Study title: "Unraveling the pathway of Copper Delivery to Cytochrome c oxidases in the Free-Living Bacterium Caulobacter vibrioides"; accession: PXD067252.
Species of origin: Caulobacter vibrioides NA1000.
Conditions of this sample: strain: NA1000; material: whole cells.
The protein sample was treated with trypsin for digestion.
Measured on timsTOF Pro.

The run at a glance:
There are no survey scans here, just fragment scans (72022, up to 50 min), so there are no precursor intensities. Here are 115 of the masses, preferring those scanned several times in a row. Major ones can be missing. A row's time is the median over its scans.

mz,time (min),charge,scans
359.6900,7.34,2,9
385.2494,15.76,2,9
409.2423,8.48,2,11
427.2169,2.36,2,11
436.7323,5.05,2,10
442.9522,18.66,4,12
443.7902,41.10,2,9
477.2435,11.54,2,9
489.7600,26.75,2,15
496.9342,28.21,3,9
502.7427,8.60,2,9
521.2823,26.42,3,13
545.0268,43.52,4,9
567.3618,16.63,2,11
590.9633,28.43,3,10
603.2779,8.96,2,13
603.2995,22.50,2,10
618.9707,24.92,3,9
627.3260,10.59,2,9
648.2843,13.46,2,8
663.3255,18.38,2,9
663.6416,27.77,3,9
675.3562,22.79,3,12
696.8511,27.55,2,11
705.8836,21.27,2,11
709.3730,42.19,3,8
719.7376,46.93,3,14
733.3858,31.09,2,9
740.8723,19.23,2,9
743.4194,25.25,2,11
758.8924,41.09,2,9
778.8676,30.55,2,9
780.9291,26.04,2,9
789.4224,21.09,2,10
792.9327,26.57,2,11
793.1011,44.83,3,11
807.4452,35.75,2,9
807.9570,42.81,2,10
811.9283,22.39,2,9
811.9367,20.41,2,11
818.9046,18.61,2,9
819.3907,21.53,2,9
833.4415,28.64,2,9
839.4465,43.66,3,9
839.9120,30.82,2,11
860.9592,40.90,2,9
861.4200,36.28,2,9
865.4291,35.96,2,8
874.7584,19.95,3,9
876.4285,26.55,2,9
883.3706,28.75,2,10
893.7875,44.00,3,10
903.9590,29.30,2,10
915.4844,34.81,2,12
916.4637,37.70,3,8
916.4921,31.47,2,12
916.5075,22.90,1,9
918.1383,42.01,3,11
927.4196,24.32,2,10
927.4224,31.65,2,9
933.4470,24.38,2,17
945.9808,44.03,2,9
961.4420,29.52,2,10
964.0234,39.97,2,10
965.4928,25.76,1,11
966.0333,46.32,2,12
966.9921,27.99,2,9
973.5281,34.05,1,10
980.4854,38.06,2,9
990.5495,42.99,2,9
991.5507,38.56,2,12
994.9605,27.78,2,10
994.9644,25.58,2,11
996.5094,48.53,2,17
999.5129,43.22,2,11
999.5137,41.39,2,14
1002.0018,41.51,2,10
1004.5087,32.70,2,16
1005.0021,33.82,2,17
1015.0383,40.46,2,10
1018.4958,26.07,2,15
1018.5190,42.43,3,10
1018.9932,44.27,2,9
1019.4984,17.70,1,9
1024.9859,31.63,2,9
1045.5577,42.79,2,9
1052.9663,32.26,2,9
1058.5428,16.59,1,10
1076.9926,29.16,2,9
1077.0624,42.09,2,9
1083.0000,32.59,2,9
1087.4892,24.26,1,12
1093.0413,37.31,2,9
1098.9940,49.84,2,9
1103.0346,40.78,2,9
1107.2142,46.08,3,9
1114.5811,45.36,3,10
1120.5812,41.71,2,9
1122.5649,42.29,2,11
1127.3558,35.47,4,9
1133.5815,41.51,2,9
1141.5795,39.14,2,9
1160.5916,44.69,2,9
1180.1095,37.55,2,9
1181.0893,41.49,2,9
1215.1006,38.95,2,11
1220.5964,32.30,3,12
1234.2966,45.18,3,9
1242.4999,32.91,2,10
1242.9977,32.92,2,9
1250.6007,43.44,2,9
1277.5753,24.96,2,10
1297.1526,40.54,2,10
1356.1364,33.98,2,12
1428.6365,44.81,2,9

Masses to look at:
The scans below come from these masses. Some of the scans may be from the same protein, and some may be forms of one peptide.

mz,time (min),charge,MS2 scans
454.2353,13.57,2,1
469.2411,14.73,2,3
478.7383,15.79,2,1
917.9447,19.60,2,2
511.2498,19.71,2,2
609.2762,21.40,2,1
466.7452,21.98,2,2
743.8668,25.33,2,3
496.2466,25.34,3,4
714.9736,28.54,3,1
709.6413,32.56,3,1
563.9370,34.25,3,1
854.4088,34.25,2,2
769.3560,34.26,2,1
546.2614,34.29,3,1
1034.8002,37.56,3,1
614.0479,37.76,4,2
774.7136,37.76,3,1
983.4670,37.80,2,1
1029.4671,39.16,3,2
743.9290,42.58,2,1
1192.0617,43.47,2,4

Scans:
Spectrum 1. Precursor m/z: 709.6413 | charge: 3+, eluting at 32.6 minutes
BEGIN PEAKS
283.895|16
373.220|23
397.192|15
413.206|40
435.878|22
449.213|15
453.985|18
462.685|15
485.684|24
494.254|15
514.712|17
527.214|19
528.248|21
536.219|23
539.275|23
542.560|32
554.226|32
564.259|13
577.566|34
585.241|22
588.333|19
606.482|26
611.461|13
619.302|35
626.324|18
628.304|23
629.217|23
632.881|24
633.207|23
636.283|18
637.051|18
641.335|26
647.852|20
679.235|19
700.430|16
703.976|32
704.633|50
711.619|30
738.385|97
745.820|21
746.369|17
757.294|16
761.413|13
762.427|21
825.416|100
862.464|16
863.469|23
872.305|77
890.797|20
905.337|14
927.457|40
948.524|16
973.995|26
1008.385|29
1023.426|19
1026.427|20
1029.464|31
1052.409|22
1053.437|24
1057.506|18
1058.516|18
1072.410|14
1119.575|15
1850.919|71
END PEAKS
Best match: FGHNEGDDPTMTSPLM[Oxidation]YAK (confidence 0.90)
Protein: 2-oxoglutarate dehydrogenase E1 component (sucA, A0A0H3C4B5)
Assigned peaks:
528.248: y4
641.335: y5
738.385: y6
825.416: y7
413.206: y7++
1057.506: y9
628.304: y11++
585.241: b5
757.294: b7
872.305: b8
761.413: y7-CH4SO
862.464: y8-CH4SO
619.302: y11-H2O++
1052.409: b10-H2O
703.976: prec-NH3+++
1058.516: y9 iso1

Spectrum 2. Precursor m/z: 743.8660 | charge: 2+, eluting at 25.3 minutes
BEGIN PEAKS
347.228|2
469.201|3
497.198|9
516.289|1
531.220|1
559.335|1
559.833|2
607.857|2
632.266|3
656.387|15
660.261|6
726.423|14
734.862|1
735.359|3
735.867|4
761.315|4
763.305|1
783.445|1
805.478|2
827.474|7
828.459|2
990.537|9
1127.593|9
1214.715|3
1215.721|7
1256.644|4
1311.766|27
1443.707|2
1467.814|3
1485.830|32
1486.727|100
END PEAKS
Best match: TEEHYTPLNNIR (confidence 0.99)
Protein: 2-oxoglutarate dehydrogenase E1 component (sucA, A0A0H3C4B5)
Assigned peaks:
516.289: y4
726.423: y6
827.474: y7
990.537: y8
1127.593: y9
1256.644: y10
497.198: b4
660.261: b5
761.315: b6
469.201: a4
632.266: a5
734.862: prec-H2O++
735.359: prec-NH3++
1486.727: prec
531.220: internal EHYT
735.867: prec-NH3++ iso1
Probable co-eluting peptide: SSPPPSKPVYVSIK (2+), giving y3 347.228, y7 805.478, y11 1214.715, y12 1311.766

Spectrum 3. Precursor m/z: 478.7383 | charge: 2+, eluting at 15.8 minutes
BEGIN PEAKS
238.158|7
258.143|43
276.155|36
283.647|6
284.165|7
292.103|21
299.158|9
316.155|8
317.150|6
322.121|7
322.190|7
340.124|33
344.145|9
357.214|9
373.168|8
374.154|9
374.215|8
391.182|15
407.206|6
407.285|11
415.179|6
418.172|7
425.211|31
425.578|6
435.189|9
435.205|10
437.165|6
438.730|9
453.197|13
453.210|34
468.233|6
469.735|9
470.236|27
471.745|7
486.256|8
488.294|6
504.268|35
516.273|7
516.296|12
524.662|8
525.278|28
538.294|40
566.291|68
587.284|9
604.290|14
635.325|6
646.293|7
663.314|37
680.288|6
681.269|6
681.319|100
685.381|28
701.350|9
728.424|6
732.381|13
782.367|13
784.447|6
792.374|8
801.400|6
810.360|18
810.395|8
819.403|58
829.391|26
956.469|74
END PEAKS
Best match: HSDIIDQ[Deamidated]K (confidence 0.99)
Protein: 2-oxoglutarate dehydrogenase E1 component (sucA, A0A0H3C4B5)
Assigned peaks:
276.155: y2
391.182: y3
504.268: y4
732.381: y6
819.403: y7
340.124: b3
453.210: b4
566.291: b5
283.647: b5++
681.319: b6
810.360: b7
258.143: y2-H2O
373.168: y3-H2O
374.154: y3-NH3
486.256: y4-H2O
801.400: y7-H2O
435.205: b4-H2O
663.314: b6-H2O
425.211: a4
538.294: a5
782.367: a7
469.735: prec-H2O++
956.469: prec

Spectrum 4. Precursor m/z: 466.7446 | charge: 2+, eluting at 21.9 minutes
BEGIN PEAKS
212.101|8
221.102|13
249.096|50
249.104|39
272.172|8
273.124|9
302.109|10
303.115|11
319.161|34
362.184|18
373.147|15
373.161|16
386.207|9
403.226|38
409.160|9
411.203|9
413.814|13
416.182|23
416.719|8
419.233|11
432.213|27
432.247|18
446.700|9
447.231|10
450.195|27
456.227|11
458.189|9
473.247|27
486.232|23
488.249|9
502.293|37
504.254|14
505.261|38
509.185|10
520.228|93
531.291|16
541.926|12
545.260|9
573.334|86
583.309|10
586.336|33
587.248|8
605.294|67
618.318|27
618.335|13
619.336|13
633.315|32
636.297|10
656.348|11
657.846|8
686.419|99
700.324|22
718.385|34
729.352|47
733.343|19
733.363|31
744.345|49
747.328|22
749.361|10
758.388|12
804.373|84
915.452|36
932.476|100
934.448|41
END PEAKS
Best match: KADWLDGK (confidence 0.90)
Protein: 2-oxoglutarate dehydrogenase E1 component (sucA, A0A0H3C4B5)
Assigned peaks:
319.161: y3
432.247: y4
618.318: y5
733.343: y6
804.373: y7
729.352: b6
932.476: prec

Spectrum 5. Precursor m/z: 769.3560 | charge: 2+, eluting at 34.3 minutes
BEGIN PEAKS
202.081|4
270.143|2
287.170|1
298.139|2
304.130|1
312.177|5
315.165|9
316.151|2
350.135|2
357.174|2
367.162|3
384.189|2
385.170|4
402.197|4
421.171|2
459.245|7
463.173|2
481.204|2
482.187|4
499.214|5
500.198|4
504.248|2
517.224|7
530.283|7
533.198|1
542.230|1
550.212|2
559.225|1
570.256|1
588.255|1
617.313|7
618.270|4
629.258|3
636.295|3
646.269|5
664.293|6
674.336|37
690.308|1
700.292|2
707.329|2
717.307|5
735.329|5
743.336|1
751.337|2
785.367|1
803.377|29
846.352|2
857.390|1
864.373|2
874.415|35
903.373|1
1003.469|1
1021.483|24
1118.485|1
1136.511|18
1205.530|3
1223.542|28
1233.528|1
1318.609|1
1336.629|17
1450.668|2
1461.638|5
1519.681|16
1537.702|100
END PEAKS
Best match: SNLSDFAEGSAFHR (confidence 0.99)
Protein: 2-oxoglutarate dehydrogenase E1 component (sucA, A0A0H3C4B5)
Assigned peaks:
312.177: y2
459.245: y3
530.283: y4
617.313: y5
674.336: y6
803.377: y7
874.415: y8
1021.483: y9
1136.511: y10
1223.542: y11
1336.629: y12
1450.668: y13
202.081: b2
315.165: b3
402.197: b4
517.224: b5
664.293: b6
735.329: b7
864.373: b8
785.367: y7-H2O
857.390: y8-NH3
1003.469: y9-H2O
1205.530: y11-H2O
1318.609: y12-H2O
298.139: b3-NH3
384.189: b4-H2O
385.170: b4-NH3
499.214: b5-H2O
500.198: b5-NH3
287.170: a3
636.295: a6
707.329: a7
1537.702: prec
316.151: internal LSD
350.135: internal SDF
421.171: internal SDFA

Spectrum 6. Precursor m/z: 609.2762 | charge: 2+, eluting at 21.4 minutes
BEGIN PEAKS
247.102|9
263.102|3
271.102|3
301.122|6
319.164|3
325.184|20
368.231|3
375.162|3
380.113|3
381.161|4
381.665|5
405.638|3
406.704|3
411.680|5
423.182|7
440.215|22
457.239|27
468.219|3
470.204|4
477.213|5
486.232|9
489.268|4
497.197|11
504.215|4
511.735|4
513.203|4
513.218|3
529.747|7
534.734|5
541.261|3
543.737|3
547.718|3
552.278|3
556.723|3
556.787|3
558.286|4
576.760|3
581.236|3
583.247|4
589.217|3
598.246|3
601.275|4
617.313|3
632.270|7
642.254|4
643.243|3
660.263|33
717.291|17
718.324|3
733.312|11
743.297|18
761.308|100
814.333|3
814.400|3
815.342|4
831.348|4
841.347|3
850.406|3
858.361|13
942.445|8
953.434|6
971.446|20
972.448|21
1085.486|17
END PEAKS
Against scan 2, this peptide measures about 269.18 Da lighter. Recurring here: scan 2's b4, b5 and b6. Shifted by that mass: that scan's y4 to 247.102 (y2 here), y6 to 457.239 (y4 here), y7 to 558.286 (y5 here).
Best match: TEEHYTPLNN (confidence 0.99)
Protein: 2-oxoglutarate dehydrogenase E1 component (sucA, A0A0H3C4B5)
Assigned peaks:
247.102: y2
457.239: y4
558.286: y5
497.197: b4
660.263: b5
761.308: b6
381.161: b6++
858.361: b7
971.446: b8
486.232: b8++
1085.486: b9
440.215: y4-NH3
541.261: y5-NH3
642.254: b5-H2O
743.297: b6-H2O
953.434: b8-H2O
534.734: b9-NH3++
632.270: a5
733.312: a6
325.184: internal PLN
972.448: b8 iso1

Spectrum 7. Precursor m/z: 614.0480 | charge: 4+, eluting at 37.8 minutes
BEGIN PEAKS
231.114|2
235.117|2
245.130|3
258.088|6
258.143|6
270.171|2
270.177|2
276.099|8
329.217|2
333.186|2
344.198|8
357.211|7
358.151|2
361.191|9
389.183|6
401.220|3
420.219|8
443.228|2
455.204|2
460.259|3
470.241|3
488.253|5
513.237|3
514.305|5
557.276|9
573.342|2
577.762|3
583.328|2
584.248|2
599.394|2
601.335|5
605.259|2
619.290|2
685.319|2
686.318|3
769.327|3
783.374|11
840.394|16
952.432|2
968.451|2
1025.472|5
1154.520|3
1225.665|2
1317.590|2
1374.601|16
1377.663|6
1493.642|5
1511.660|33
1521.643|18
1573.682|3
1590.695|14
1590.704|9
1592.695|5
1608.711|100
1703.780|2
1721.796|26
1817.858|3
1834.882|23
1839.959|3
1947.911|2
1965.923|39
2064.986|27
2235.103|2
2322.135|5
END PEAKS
Best match: MSGLVMLLPHGYEGQGPEHSSAR (confidence 0.99)
Protein: 2-oxoglutarate dehydrogenase E1 component (sucA, A0A0H3C4B5)
Assigned peaks:
333.186: y3
420.219: y4
557.276: y5
686.318: y6
783.374: y7
840.394: y8
968.451: y9
1025.472: y10
513.237: y10++
1154.520: y11
577.762: y11++
1317.590: y12
1374.601: y13
1511.660: y14
1608.711: y15
1721.796: y16
1834.882: y17
1965.923: y18
2064.986: y19
2235.103: y21
2322.135: y22
276.099: b3
389.183: b4
488.253: b5
619.290: b6
1493.642: y14-H2O
1590.704: y15-H2O
1703.780: y16-H2O
1817.858: y17-NH3
1947.911: y18-H2O
258.088: b3-H2O
470.241: b5-H2O
361.191: a4
460.259: a5
231.114: internal VM
235.117: internal PH
245.130: internal ML
258.143: internal SGL
344.198: internal LVM
357.211: internal SGLV
358.151: internal HGY
401.220: internal GLVM
455.204: internal PHGY
584.248: internal PHGYE

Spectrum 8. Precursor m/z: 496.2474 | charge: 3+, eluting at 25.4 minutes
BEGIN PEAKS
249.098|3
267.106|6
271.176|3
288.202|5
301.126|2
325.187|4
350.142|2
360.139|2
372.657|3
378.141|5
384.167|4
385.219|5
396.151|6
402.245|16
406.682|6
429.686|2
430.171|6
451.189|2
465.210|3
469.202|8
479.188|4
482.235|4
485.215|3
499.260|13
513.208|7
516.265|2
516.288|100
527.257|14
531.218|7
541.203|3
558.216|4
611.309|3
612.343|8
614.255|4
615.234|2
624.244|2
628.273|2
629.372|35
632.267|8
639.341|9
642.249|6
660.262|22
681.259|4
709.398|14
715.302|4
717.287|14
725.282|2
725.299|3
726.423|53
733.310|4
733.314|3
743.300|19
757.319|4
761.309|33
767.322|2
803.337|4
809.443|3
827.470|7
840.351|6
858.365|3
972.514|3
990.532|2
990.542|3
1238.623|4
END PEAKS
The same neutral mass as scan 2, in a different charge state and at about the same time. Recurring here: that scan's b5, b6, y4, y6, y7 and y8.
Best match: TEEHYTPLNNIR (confidence 0.99)
Protein: 2-oxoglutarate dehydrogenase E1 component (sucA, A0A0H3C4B5)
Assigned peaks:
288.202: y2
402.245: y3
516.288: y4
629.372: y5
726.423: y6
827.470: y7
990.532: y8
360.139: b3
660.262: b5
761.309: b6
858.365: b7
429.686: b7++
271.176: y2-NH3
385.219: y3-NH3
499.260: y4-NH3
612.343: y5-NH3
709.398: y6-NH3
972.514: y8-H2O
1238.623: y10-H2O
479.188: b4-H2O
642.249: b5-H2O
743.300: b6-H2O
840.351: b7-H2O
632.267: a5
733.314: a6
249.098: internal EH-H2O
267.106: internal EH
301.126: internal HY
325.187: internal PLN
378.141: internal EEH-H2O
396.151: internal EEH
430.171: internal EHY
531.218: internal EHYT

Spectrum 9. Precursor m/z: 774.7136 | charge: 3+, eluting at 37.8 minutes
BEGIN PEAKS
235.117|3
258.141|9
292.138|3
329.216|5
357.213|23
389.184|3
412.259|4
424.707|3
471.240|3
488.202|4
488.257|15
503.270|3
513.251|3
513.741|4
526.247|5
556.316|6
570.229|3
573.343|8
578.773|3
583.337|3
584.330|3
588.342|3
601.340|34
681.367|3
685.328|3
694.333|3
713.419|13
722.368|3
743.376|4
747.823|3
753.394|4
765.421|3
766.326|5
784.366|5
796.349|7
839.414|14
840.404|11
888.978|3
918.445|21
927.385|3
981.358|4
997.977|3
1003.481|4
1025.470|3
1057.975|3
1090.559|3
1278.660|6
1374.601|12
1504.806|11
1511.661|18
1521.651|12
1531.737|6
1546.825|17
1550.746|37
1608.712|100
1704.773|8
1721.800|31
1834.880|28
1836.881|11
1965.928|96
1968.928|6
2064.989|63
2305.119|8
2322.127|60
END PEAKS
Relative to scan 7, this peptide measures about 131.04 Da lighter. The peaks in common include scan 7's y10, y13, y14, y15, y16, y17, y18 and y19. Shifted by that mass: scan 7's b4 to 258.141 (b3 here), b5 to 357.213 (b4 here), b6 to 488.257 (b5 here).
Best match: SGLVMLLPHGYEGQGPEHSSAR (confidence 0.90)
Protein: 2-oxoglutarate dehydrogenase E1 component (sucA, A0A0H3C4B5)
Assigned peaks:
840.404: y8
1025.470: y10
1374.601: y13
1511.661: y14
1608.712: y15
1721.800: y16
1834.880: y17
1965.928: y18
2064.989: y19
258.141: b3
357.213: b4
488.257: b5
601.340: b6
747.823: y14-NH3++
796.349: y15-NH3++
1704.773: y16-NH3
329.216: a4
573.343: a6
2322.127: prec
235.117: internal PH
292.138: internal PHG

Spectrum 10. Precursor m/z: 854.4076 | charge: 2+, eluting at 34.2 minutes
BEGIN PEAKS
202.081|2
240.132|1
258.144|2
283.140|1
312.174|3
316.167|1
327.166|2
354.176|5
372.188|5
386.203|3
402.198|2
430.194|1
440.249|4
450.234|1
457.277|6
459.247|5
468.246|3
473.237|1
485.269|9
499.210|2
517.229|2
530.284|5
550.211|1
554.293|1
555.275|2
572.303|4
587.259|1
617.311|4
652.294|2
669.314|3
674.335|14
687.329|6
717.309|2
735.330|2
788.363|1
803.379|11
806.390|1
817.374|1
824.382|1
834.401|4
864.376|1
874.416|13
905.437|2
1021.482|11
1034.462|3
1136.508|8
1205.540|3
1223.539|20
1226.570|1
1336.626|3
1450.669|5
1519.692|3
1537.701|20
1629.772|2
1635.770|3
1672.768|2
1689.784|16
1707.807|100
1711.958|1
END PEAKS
Relative to scan 5, the neutral mass is about 170.10 Da heavier. Recurring here: that scan's y6, y7, y8, y9, y10, y11, y12 and y13. Shifted by that mass: scan 5's b2 to 372.188 (b4 here), b3 to 485.269 (b5 here), b4 to 572.303 (b6 here), b5 to 687.329 (b7 here), b6 to 834.401 (b8 here).
Best match: AVSNLSDFAEGSAFHR (confidence 0.99)
Protein: 2-oxoglutarate dehydrogenase E1 component (sucA, A0A0H3C4B5)
Assigned peaks:
312.174: y2
459.247: y3
530.284: y4
617.311: y5
674.335: y6
803.379: y7
874.416: y8
1021.482: y9
1136.508: y10
1223.539: y11
1336.626: y12
1450.669: y13
1537.701: y14
258.144: b3
372.188: b4
485.269: b5
572.303: b6
687.329: b7
834.401: b8
905.437: b9
1205.540: y11-H2O
1519.692: y14-H2O
240.132: b3-H2O
354.176: b4-H2O
468.246: b5-NH3
554.293: b6-H2O
555.275: b6-NH3
669.314: b7-H2O
817.374: b8-NH3
457.277: a5
1707.807: prec
202.081: internal SN
402.198: internal SNLS
430.194: internal NLSD

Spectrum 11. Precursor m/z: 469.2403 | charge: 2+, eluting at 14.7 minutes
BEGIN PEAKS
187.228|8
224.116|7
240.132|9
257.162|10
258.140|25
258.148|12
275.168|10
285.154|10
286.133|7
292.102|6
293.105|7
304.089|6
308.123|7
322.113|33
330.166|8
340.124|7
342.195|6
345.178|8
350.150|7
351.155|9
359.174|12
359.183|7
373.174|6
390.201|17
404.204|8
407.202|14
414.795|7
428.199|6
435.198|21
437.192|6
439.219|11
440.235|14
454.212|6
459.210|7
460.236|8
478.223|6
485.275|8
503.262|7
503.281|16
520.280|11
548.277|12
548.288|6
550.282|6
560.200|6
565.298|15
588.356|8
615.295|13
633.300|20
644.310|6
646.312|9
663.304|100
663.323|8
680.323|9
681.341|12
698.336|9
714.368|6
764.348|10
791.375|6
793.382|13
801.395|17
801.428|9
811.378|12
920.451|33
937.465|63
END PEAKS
Best match: HS[Dehydrated]DIIDQK (confidence 0.55) / HSD[Dehydrated]IIDQK (confidence 0.25) / anything else (confidence 0.20)
Protein: 2-oxoglutarate dehydrogenase E1 component (sucA, A0A0H3C4B5), if the peptide is right
Assigned peaks for the first candidate:
275.168: y2
390.201: y3
503.281: y4
322.113: b3
435.198: b4
548.288: b5
663.304: b6
791.375: b7
257.162: y2-H2O
258.148: y2-NH3
373.174: y3-NH3
485.275: y4-H2O
714.368: y6-NH3
407.202: a4
460.236: prec-H2O++

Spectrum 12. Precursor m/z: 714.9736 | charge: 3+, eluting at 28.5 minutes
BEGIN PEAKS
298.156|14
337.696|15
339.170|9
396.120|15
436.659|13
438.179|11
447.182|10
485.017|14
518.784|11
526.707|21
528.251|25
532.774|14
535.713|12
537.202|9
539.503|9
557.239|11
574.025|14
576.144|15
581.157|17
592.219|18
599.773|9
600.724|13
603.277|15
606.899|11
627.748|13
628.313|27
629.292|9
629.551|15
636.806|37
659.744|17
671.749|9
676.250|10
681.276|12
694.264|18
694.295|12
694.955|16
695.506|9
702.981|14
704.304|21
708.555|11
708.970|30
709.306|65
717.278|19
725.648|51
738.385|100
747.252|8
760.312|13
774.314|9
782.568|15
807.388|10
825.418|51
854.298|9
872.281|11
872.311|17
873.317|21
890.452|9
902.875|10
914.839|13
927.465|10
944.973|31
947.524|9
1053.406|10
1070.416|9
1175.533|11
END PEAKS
Relative to scan 1, the neutral mass is about 16.00 Da heavier. The peaks in common include scan 1's b8, y4, y6 and y7.
Best match: FGHNEGDDPTM[Oxidation]TSPLM[Oxidation]YAK (confidence 0.90)
Protein: 2-oxoglutarate dehydrogenase E1 component (sucA, A0A0H3C4B5)
Assigned peaks:
528.251: y4
738.385: y6
825.418: y7
872.311: b8
436.659: b8++
1070.416: b10
535.713: b10++
659.744: b12++
854.298: b8-H2O
1053.406: b10-NH3
526.707: b10-H2O++
600.724: b11-NH3++
694.264: b13-H2O++
708.970: prec-H2O+++
709.306: prec-NH3+++

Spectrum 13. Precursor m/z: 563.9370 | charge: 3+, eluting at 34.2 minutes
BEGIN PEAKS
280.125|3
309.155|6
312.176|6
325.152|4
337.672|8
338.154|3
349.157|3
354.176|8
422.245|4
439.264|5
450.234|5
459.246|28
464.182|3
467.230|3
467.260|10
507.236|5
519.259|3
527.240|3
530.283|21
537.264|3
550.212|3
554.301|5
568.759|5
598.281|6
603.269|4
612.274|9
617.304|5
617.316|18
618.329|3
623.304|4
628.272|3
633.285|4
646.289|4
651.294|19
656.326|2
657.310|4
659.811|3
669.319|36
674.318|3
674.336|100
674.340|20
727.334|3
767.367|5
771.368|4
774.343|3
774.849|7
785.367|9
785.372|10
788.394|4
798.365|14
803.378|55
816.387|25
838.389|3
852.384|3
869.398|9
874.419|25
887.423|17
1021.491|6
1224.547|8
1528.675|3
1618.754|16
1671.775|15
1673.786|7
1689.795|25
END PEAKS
Against scan 10, this peptide measures about 18.01 Da lighter. The peaks in common include scan 10's y2, y3, y4, y5, y6, y7, y8 and y9. Moved by the same mass: that scan's b4 to 354.176, b5 to 467.260, b7 to 669.319, b8 to 816.387, b9 to 887.423.
Best match: AVS[Dehydrated]NLSDFAEGSAFHR (confidence 0.50) / AVSNLS[Dehydrated]DFAEGSAFHR (confidence 0.20) / anything else (confidence 0.30)
Protein: 2-oxoglutarate dehydrogenase E1 component (sucA, A0A0H3C4B5), if the peptide is right
Assigned peaks for the first candidate:
312.176: y2
459.246: y3
530.283: y4
617.316: y5
674.336: y6
337.672: y6++
803.378: y7
874.419: y8
1021.491: y9
568.759: y10++
612.274: y11++
507.236: y14+++
1618.754: y15
354.176: b4
467.260: b5
669.319: b7
816.387: b8
887.423: b9
656.326: y6-H2O
657.310: y6-NH3
785.367: y7-H2O
603.269: y11-H2O++
659.811: y12-H2O++
450.234: b5-NH3
537.264: b6-NH3
439.264: a5
788.394: a8
1689.795: prec

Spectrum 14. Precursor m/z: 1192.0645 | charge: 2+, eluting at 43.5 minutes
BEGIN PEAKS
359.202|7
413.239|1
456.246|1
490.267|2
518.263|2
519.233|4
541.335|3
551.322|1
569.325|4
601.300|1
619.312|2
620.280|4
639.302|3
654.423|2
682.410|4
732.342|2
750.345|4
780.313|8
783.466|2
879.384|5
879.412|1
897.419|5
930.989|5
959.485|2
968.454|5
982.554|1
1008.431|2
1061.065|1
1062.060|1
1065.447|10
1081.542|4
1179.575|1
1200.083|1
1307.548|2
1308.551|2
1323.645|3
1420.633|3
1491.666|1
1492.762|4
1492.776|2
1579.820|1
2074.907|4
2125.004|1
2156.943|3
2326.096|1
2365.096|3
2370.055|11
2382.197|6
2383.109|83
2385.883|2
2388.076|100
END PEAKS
Best match: LIGEGVITQADC[Carbamidomethyl]DSWVSEFEK (confidence 0.90)
Protein: 2-oxoglutarate dehydrogenase E1 component (sucA, A0A0H3C4B5)
Assigned peaks:
639.302: y5
2156.943: y19
413.239: b4
569.325: b6
682.410: b7
783.466: b8
982.554: b10
551.322: b6-H2O
541.335: a6
2383.109: prec

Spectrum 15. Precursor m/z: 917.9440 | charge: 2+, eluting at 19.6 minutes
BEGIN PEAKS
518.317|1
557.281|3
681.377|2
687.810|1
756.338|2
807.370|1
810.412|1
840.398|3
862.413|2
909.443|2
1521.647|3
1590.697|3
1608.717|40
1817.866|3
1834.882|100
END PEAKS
Relative to scan 7, the neutral mass is about 618.29 Da lighter. The peaks in common include scan 7's y5, y8 and y15.
Best match: LLPHGYEGQGPEHSSAR (confidence 0.99)
Protein: 2-oxoglutarate dehydrogenase E1 component (sucA, A0A0H3C4B5)
Assigned peaks:
557.281: y5
840.398: y8
687.810: y13++
756.338: y14++
1608.717: y15
518.317: b5
681.377: b6
810.412: b7
1590.697: y15-H2O
909.443: prec-NH3++
1834.882: prec

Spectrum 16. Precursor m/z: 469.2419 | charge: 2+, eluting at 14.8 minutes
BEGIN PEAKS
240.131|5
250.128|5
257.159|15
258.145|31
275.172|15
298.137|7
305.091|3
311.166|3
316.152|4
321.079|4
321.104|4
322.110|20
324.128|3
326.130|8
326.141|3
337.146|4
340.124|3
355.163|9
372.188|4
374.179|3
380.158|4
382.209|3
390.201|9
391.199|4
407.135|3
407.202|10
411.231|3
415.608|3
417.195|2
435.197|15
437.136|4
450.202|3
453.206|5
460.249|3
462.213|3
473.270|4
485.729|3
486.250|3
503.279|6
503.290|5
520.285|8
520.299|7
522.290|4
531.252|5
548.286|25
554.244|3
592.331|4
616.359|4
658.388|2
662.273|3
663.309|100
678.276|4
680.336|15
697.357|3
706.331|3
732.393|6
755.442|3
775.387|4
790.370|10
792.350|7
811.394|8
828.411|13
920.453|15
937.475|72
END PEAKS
Best match: HS[Dehydrated]DIIDQK (confidence 0.55) / HSD[Dehydrated]IIDQK (confidence 0.35)
Protein: 2-oxoglutarate dehydrogenase E1 component (sucA, A0A0H3C4B5)
Assigned peaks for the first candidate:
275.172: y2
390.201: y3
503.279: y4
616.359: y5
322.110: b3
435.197: b4
548.286: b5
663.309: b6
257.159: y2-H2O
258.145: y2-NH3
372.188: y3-H2O
486.250: y4-NH3
417.195: b4-H2O
407.202: a4
520.285: a5
937.475: prec
298.137: internal S[Dehydrated]DI

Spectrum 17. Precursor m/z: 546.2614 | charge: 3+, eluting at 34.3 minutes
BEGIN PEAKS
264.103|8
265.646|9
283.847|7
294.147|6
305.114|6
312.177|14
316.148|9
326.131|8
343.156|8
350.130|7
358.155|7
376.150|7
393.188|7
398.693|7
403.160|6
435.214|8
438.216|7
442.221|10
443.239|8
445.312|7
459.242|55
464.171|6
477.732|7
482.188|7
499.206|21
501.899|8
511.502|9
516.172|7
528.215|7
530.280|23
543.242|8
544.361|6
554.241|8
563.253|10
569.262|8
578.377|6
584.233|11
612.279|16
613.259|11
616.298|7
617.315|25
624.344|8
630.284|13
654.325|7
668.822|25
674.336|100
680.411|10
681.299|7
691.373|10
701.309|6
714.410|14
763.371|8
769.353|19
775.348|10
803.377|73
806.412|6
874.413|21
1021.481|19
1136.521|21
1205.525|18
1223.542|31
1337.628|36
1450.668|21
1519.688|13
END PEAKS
Relative to scan 10, the neutral mass is about 71.04 Da lighter. The peaks in common include scan 10's y5, y6, y7, y8, y9, y10, y11 and y13. Moved by the same mass: that scan's b7 to 616.298 (b6 here), b8 to 763.371 (b7 here).
Best match: VSNLSDFAEGSAFHR (confidence 0.99)
Protein: 2-oxoglutarate dehydrogenase E1 component (sucA, A0A0H3C4B5)
Assigned peaks:
312.177: y2
459.242: y3
530.280: y4
265.646: y4++
617.315: y5
674.336: y6
803.377: y7
874.413: y8
1021.481: y9
1136.521: y10
1223.542: y11
612.279: y11++
668.822: y12++
1450.668: y13
769.353: y14++
616.298: b6
763.371: b7
442.221: y3-NH3
393.188: y7-H2O++
1205.525: y11-H2O
1519.688: y14-H2O
316.148: internal LSD

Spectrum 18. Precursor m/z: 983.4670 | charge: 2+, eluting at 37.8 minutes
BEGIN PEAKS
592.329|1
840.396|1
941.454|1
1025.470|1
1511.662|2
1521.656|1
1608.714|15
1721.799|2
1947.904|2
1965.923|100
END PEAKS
Against scan 15, the neutral mass is about 131.05 Da heavier. Shared peaks include that scan's y8 and y15. Moved by the same mass: scan 15's b7 to 941.454 (b8 here).
Best match: MLLPHGYEGQGPEHSSAR (confidence 0.90)
Protein: 2-oxoglutarate dehydrogenase E1 component (sucA, A0A0H3C4B5)
Assigned peaks:
840.396: y8
1025.470: y10
1511.662: y14
1608.714: y15
1721.799: y16
592.329: b5
941.454: b8
1965.923: prec

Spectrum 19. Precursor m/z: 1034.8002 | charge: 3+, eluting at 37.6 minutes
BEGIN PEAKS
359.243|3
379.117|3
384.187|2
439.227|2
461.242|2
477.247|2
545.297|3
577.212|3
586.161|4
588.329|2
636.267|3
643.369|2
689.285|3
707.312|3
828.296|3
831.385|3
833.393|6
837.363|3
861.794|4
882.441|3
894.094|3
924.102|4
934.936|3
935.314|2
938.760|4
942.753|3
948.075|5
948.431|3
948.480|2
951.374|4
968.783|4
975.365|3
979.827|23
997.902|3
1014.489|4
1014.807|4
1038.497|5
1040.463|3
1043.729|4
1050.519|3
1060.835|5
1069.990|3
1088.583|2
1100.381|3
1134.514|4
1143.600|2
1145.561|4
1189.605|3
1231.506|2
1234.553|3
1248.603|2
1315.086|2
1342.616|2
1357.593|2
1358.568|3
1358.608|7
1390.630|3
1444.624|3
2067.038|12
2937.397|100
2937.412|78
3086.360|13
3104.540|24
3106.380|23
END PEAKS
Best match: FLQSC[Carbamidomethyl]AEDNM[Oxidation]QVVNC[Carbamidomethyl]TTPANYFHALR (confidence 0.90)
Protein: 2-oxoglutarate dehydrogenase E1 component (sucA, A0A0H3C4B5)
Assigned peaks:
359.243: y3
643.369: y5
1088.583: y9
1189.605: y10
1357.593: y23++
707.312: b6
951.374: b8

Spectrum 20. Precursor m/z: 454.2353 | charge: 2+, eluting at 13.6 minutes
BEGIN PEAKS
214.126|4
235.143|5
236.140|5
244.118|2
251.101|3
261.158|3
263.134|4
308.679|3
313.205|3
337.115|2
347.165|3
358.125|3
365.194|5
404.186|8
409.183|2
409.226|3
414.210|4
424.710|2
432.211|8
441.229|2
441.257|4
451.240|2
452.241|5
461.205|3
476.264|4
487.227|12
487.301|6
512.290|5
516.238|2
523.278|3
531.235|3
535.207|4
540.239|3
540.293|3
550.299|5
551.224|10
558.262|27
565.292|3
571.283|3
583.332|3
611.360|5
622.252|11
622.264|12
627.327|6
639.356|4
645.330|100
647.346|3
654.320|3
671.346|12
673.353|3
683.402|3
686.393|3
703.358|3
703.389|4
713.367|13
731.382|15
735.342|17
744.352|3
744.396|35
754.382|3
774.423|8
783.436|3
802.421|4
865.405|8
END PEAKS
Best match: YVGRPASAS (confidence 0.98)
Protein: 2-oxoglutarate dehydrogenase E1 component (sucA, A0A0H3C4B5)
Assigned peaks:
432.211: y5
645.330: y7
744.396: y8
263.134: b2
476.264: b4
731.382: b7
802.421: b8
571.283: y6-NH3
627.327: b6-NH3
713.367: b7-H2O
235.143: a2
703.389: a7
774.423: a8

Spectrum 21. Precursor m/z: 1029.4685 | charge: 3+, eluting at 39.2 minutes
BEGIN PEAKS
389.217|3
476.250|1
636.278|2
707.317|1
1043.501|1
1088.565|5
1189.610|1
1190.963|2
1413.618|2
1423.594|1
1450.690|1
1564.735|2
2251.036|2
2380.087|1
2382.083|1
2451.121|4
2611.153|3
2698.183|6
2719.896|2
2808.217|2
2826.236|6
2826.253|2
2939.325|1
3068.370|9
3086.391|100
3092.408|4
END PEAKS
Against scan 19, the neutral mass is about 16.00 Da lighter. Recurring here: scan 19's b6, y9 and y10.
Best match: FLQSC[Carbamidomethyl]AEDNMQVVNC[Carbamidomethyl]TTPANYFHALR (confidence 0.90)
Protein: 2-oxoglutarate dehydrogenase E1 component (sucA, A0A0H3C4B5)
Assigned peaks:
1088.565: y9
1189.610: y10
1450.690: y12
1564.735: y13
2251.036: y19
2380.087: y20
2451.121: y21
2611.153: y22
2698.183: y23
2826.236: y24
1413.618: y24++
2939.325: y25
389.217: b3
476.250: b4
636.278: b5
707.317: b6
1423.594: b12
2808.217: y24-H2O
3086.391: prec

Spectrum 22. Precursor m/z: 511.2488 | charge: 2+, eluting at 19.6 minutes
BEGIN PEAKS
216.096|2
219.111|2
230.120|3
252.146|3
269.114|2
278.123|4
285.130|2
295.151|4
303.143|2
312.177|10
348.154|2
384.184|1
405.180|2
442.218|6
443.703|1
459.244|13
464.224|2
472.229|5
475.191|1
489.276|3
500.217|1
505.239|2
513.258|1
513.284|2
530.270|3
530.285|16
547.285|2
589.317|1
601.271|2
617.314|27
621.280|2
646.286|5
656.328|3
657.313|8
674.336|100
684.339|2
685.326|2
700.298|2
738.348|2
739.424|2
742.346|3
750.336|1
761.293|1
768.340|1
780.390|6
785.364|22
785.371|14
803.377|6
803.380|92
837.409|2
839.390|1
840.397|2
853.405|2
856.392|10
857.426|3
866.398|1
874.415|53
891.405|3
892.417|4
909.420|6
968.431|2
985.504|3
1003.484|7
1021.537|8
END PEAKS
Relative to scan 5, this peptide measures about 516.21 Da lighter. Shared peaks include scan 5's y2, y3, y4, y5, y6, y7 and y8. Moved by the same mass: scan 5's b7 to 219.111 (b2 here), b8 to 348.154 (b3 here).
Best match: FAEGSAFHR (confidence 0.90)
Protein: 2-oxoglutarate dehydrogenase E1 component (sucA, A0A0H3C4B5)
Assigned peaks:
312.177: y2
459.244: y3
530.285: y4
617.314: y5
674.336: y6
803.380: y7
874.415: y8
219.111: b2
348.154: b3
405.180: b4
295.151: y2-NH3
442.218: y3-NH3
513.258: y4-NH3
656.328: y6-H2O
657.313: y6-NH3
785.371: y7-H2O
856.392: y8-H2O
216.096: internal GSA

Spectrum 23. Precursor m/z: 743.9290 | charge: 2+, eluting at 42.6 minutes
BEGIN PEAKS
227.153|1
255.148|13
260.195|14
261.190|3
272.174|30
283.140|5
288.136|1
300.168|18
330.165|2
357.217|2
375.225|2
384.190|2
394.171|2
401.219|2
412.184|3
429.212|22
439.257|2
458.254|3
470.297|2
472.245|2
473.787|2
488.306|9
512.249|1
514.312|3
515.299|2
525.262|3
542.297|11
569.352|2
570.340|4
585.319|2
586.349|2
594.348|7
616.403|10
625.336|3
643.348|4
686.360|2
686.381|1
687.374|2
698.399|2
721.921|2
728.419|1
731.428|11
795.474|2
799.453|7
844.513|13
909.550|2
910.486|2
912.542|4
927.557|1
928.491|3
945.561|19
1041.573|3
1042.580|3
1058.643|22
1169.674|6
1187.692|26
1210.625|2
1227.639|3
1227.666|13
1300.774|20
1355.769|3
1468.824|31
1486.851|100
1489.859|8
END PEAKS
Best match: WLELTLDKLDIK (confidence 0.99)
Protein: 2-oxoglutarate dehydrogenase E1 component (sucA, A0A0H3C4B5)
Assigned peaks:
260.195: y2
375.225: y3
488.306: y4
616.403: y5
731.428: y6
844.513: y7
945.561: y8
1058.643: y9
1187.692: y10
594.348: y10++
1300.774: y11
300.168: b2
429.212: b3
542.297: b4
643.348: b5
1227.666: b10
357.217: y3-H2O
470.297: y4-H2O
927.557: y8-H2O
1169.674: y10-H2O
625.336: b5-H2O
1210.625: b10-NH3
272.174: a2
401.219: a3
1486.851: prec
330.165: internal TLD

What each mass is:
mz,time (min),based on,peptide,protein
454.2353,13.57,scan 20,YVGRPASAS,sucA
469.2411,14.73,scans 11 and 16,HS[Dehydrated]DIIDQK (uncertain),"sucA, if the peptide is right"
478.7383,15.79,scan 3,HSDIIDQ[Deamidated]K,sucA
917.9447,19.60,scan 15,LLPHGYEGQGPEHSSAR,sucA
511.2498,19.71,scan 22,FAEGSAFHR,sucA
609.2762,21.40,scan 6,TEEHYTPLNN,sucA
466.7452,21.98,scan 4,KADWLDGK,sucA
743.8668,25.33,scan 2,TEEHYTPLNNIR,sucA
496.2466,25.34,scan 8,TEEHYTPLNNIR,sucA
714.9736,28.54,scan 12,FGHNEGDDPTM[Oxidation]TSPLM[Oxidation]YAK,sucA
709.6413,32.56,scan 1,FGHNEGDDPTMTSPLM[Oxidation]YAK,sucA
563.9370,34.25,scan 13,AVS[Dehydrated]NLSDFAEGSAFHR (uncertain),"sucA, if the peptide is right"
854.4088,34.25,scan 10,AVSNLSDFAEGSAFHR,sucA
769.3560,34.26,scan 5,SNLSDFAEGSAFHR,sucA
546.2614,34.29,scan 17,VSNLSDFAEGSAFHR,sucA
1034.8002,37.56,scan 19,FLQSC[Carbamidomethyl]AEDNM[Oxidation]QVVNC[Carbamidomethyl]TTPANYFHALR,sucA
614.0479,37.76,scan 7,MSGLVMLLPHGYEGQGPEHSSAR,sucA
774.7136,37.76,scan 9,SGLVMLLPHGYEGQGPEHSSAR,sucA
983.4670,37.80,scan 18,MLLPHGYEGQGPEHSSAR,sucA
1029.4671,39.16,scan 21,FLQSC[Carbamidomethyl]AEDNMQVVNC[Carbamidomethyl]TTPANYFHALR,sucA
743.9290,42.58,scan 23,WLELTLDKLDIK,sucA
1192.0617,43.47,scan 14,LIGEGVITQADC[Carbamidomethyl]DSWVSEFEK,sucA

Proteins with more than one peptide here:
- Scans 1, 2, 3, 4, 5, 6, 7, 8, 9, 10, 12, 14, 15, 16, 17, 18, 19, 20, 21, 22 and 23: 17 peptides of 2-oxoglutarate dehydrogenase E1 component (sucA, A0A0H3C4B5). These scans cover residues 497-515, 530-550, 566-573, 669-688, 753-775, 779-804, 829-844, 940-951 and 957-965 of its 987 residues. Scans 11 and 13 may belong here too.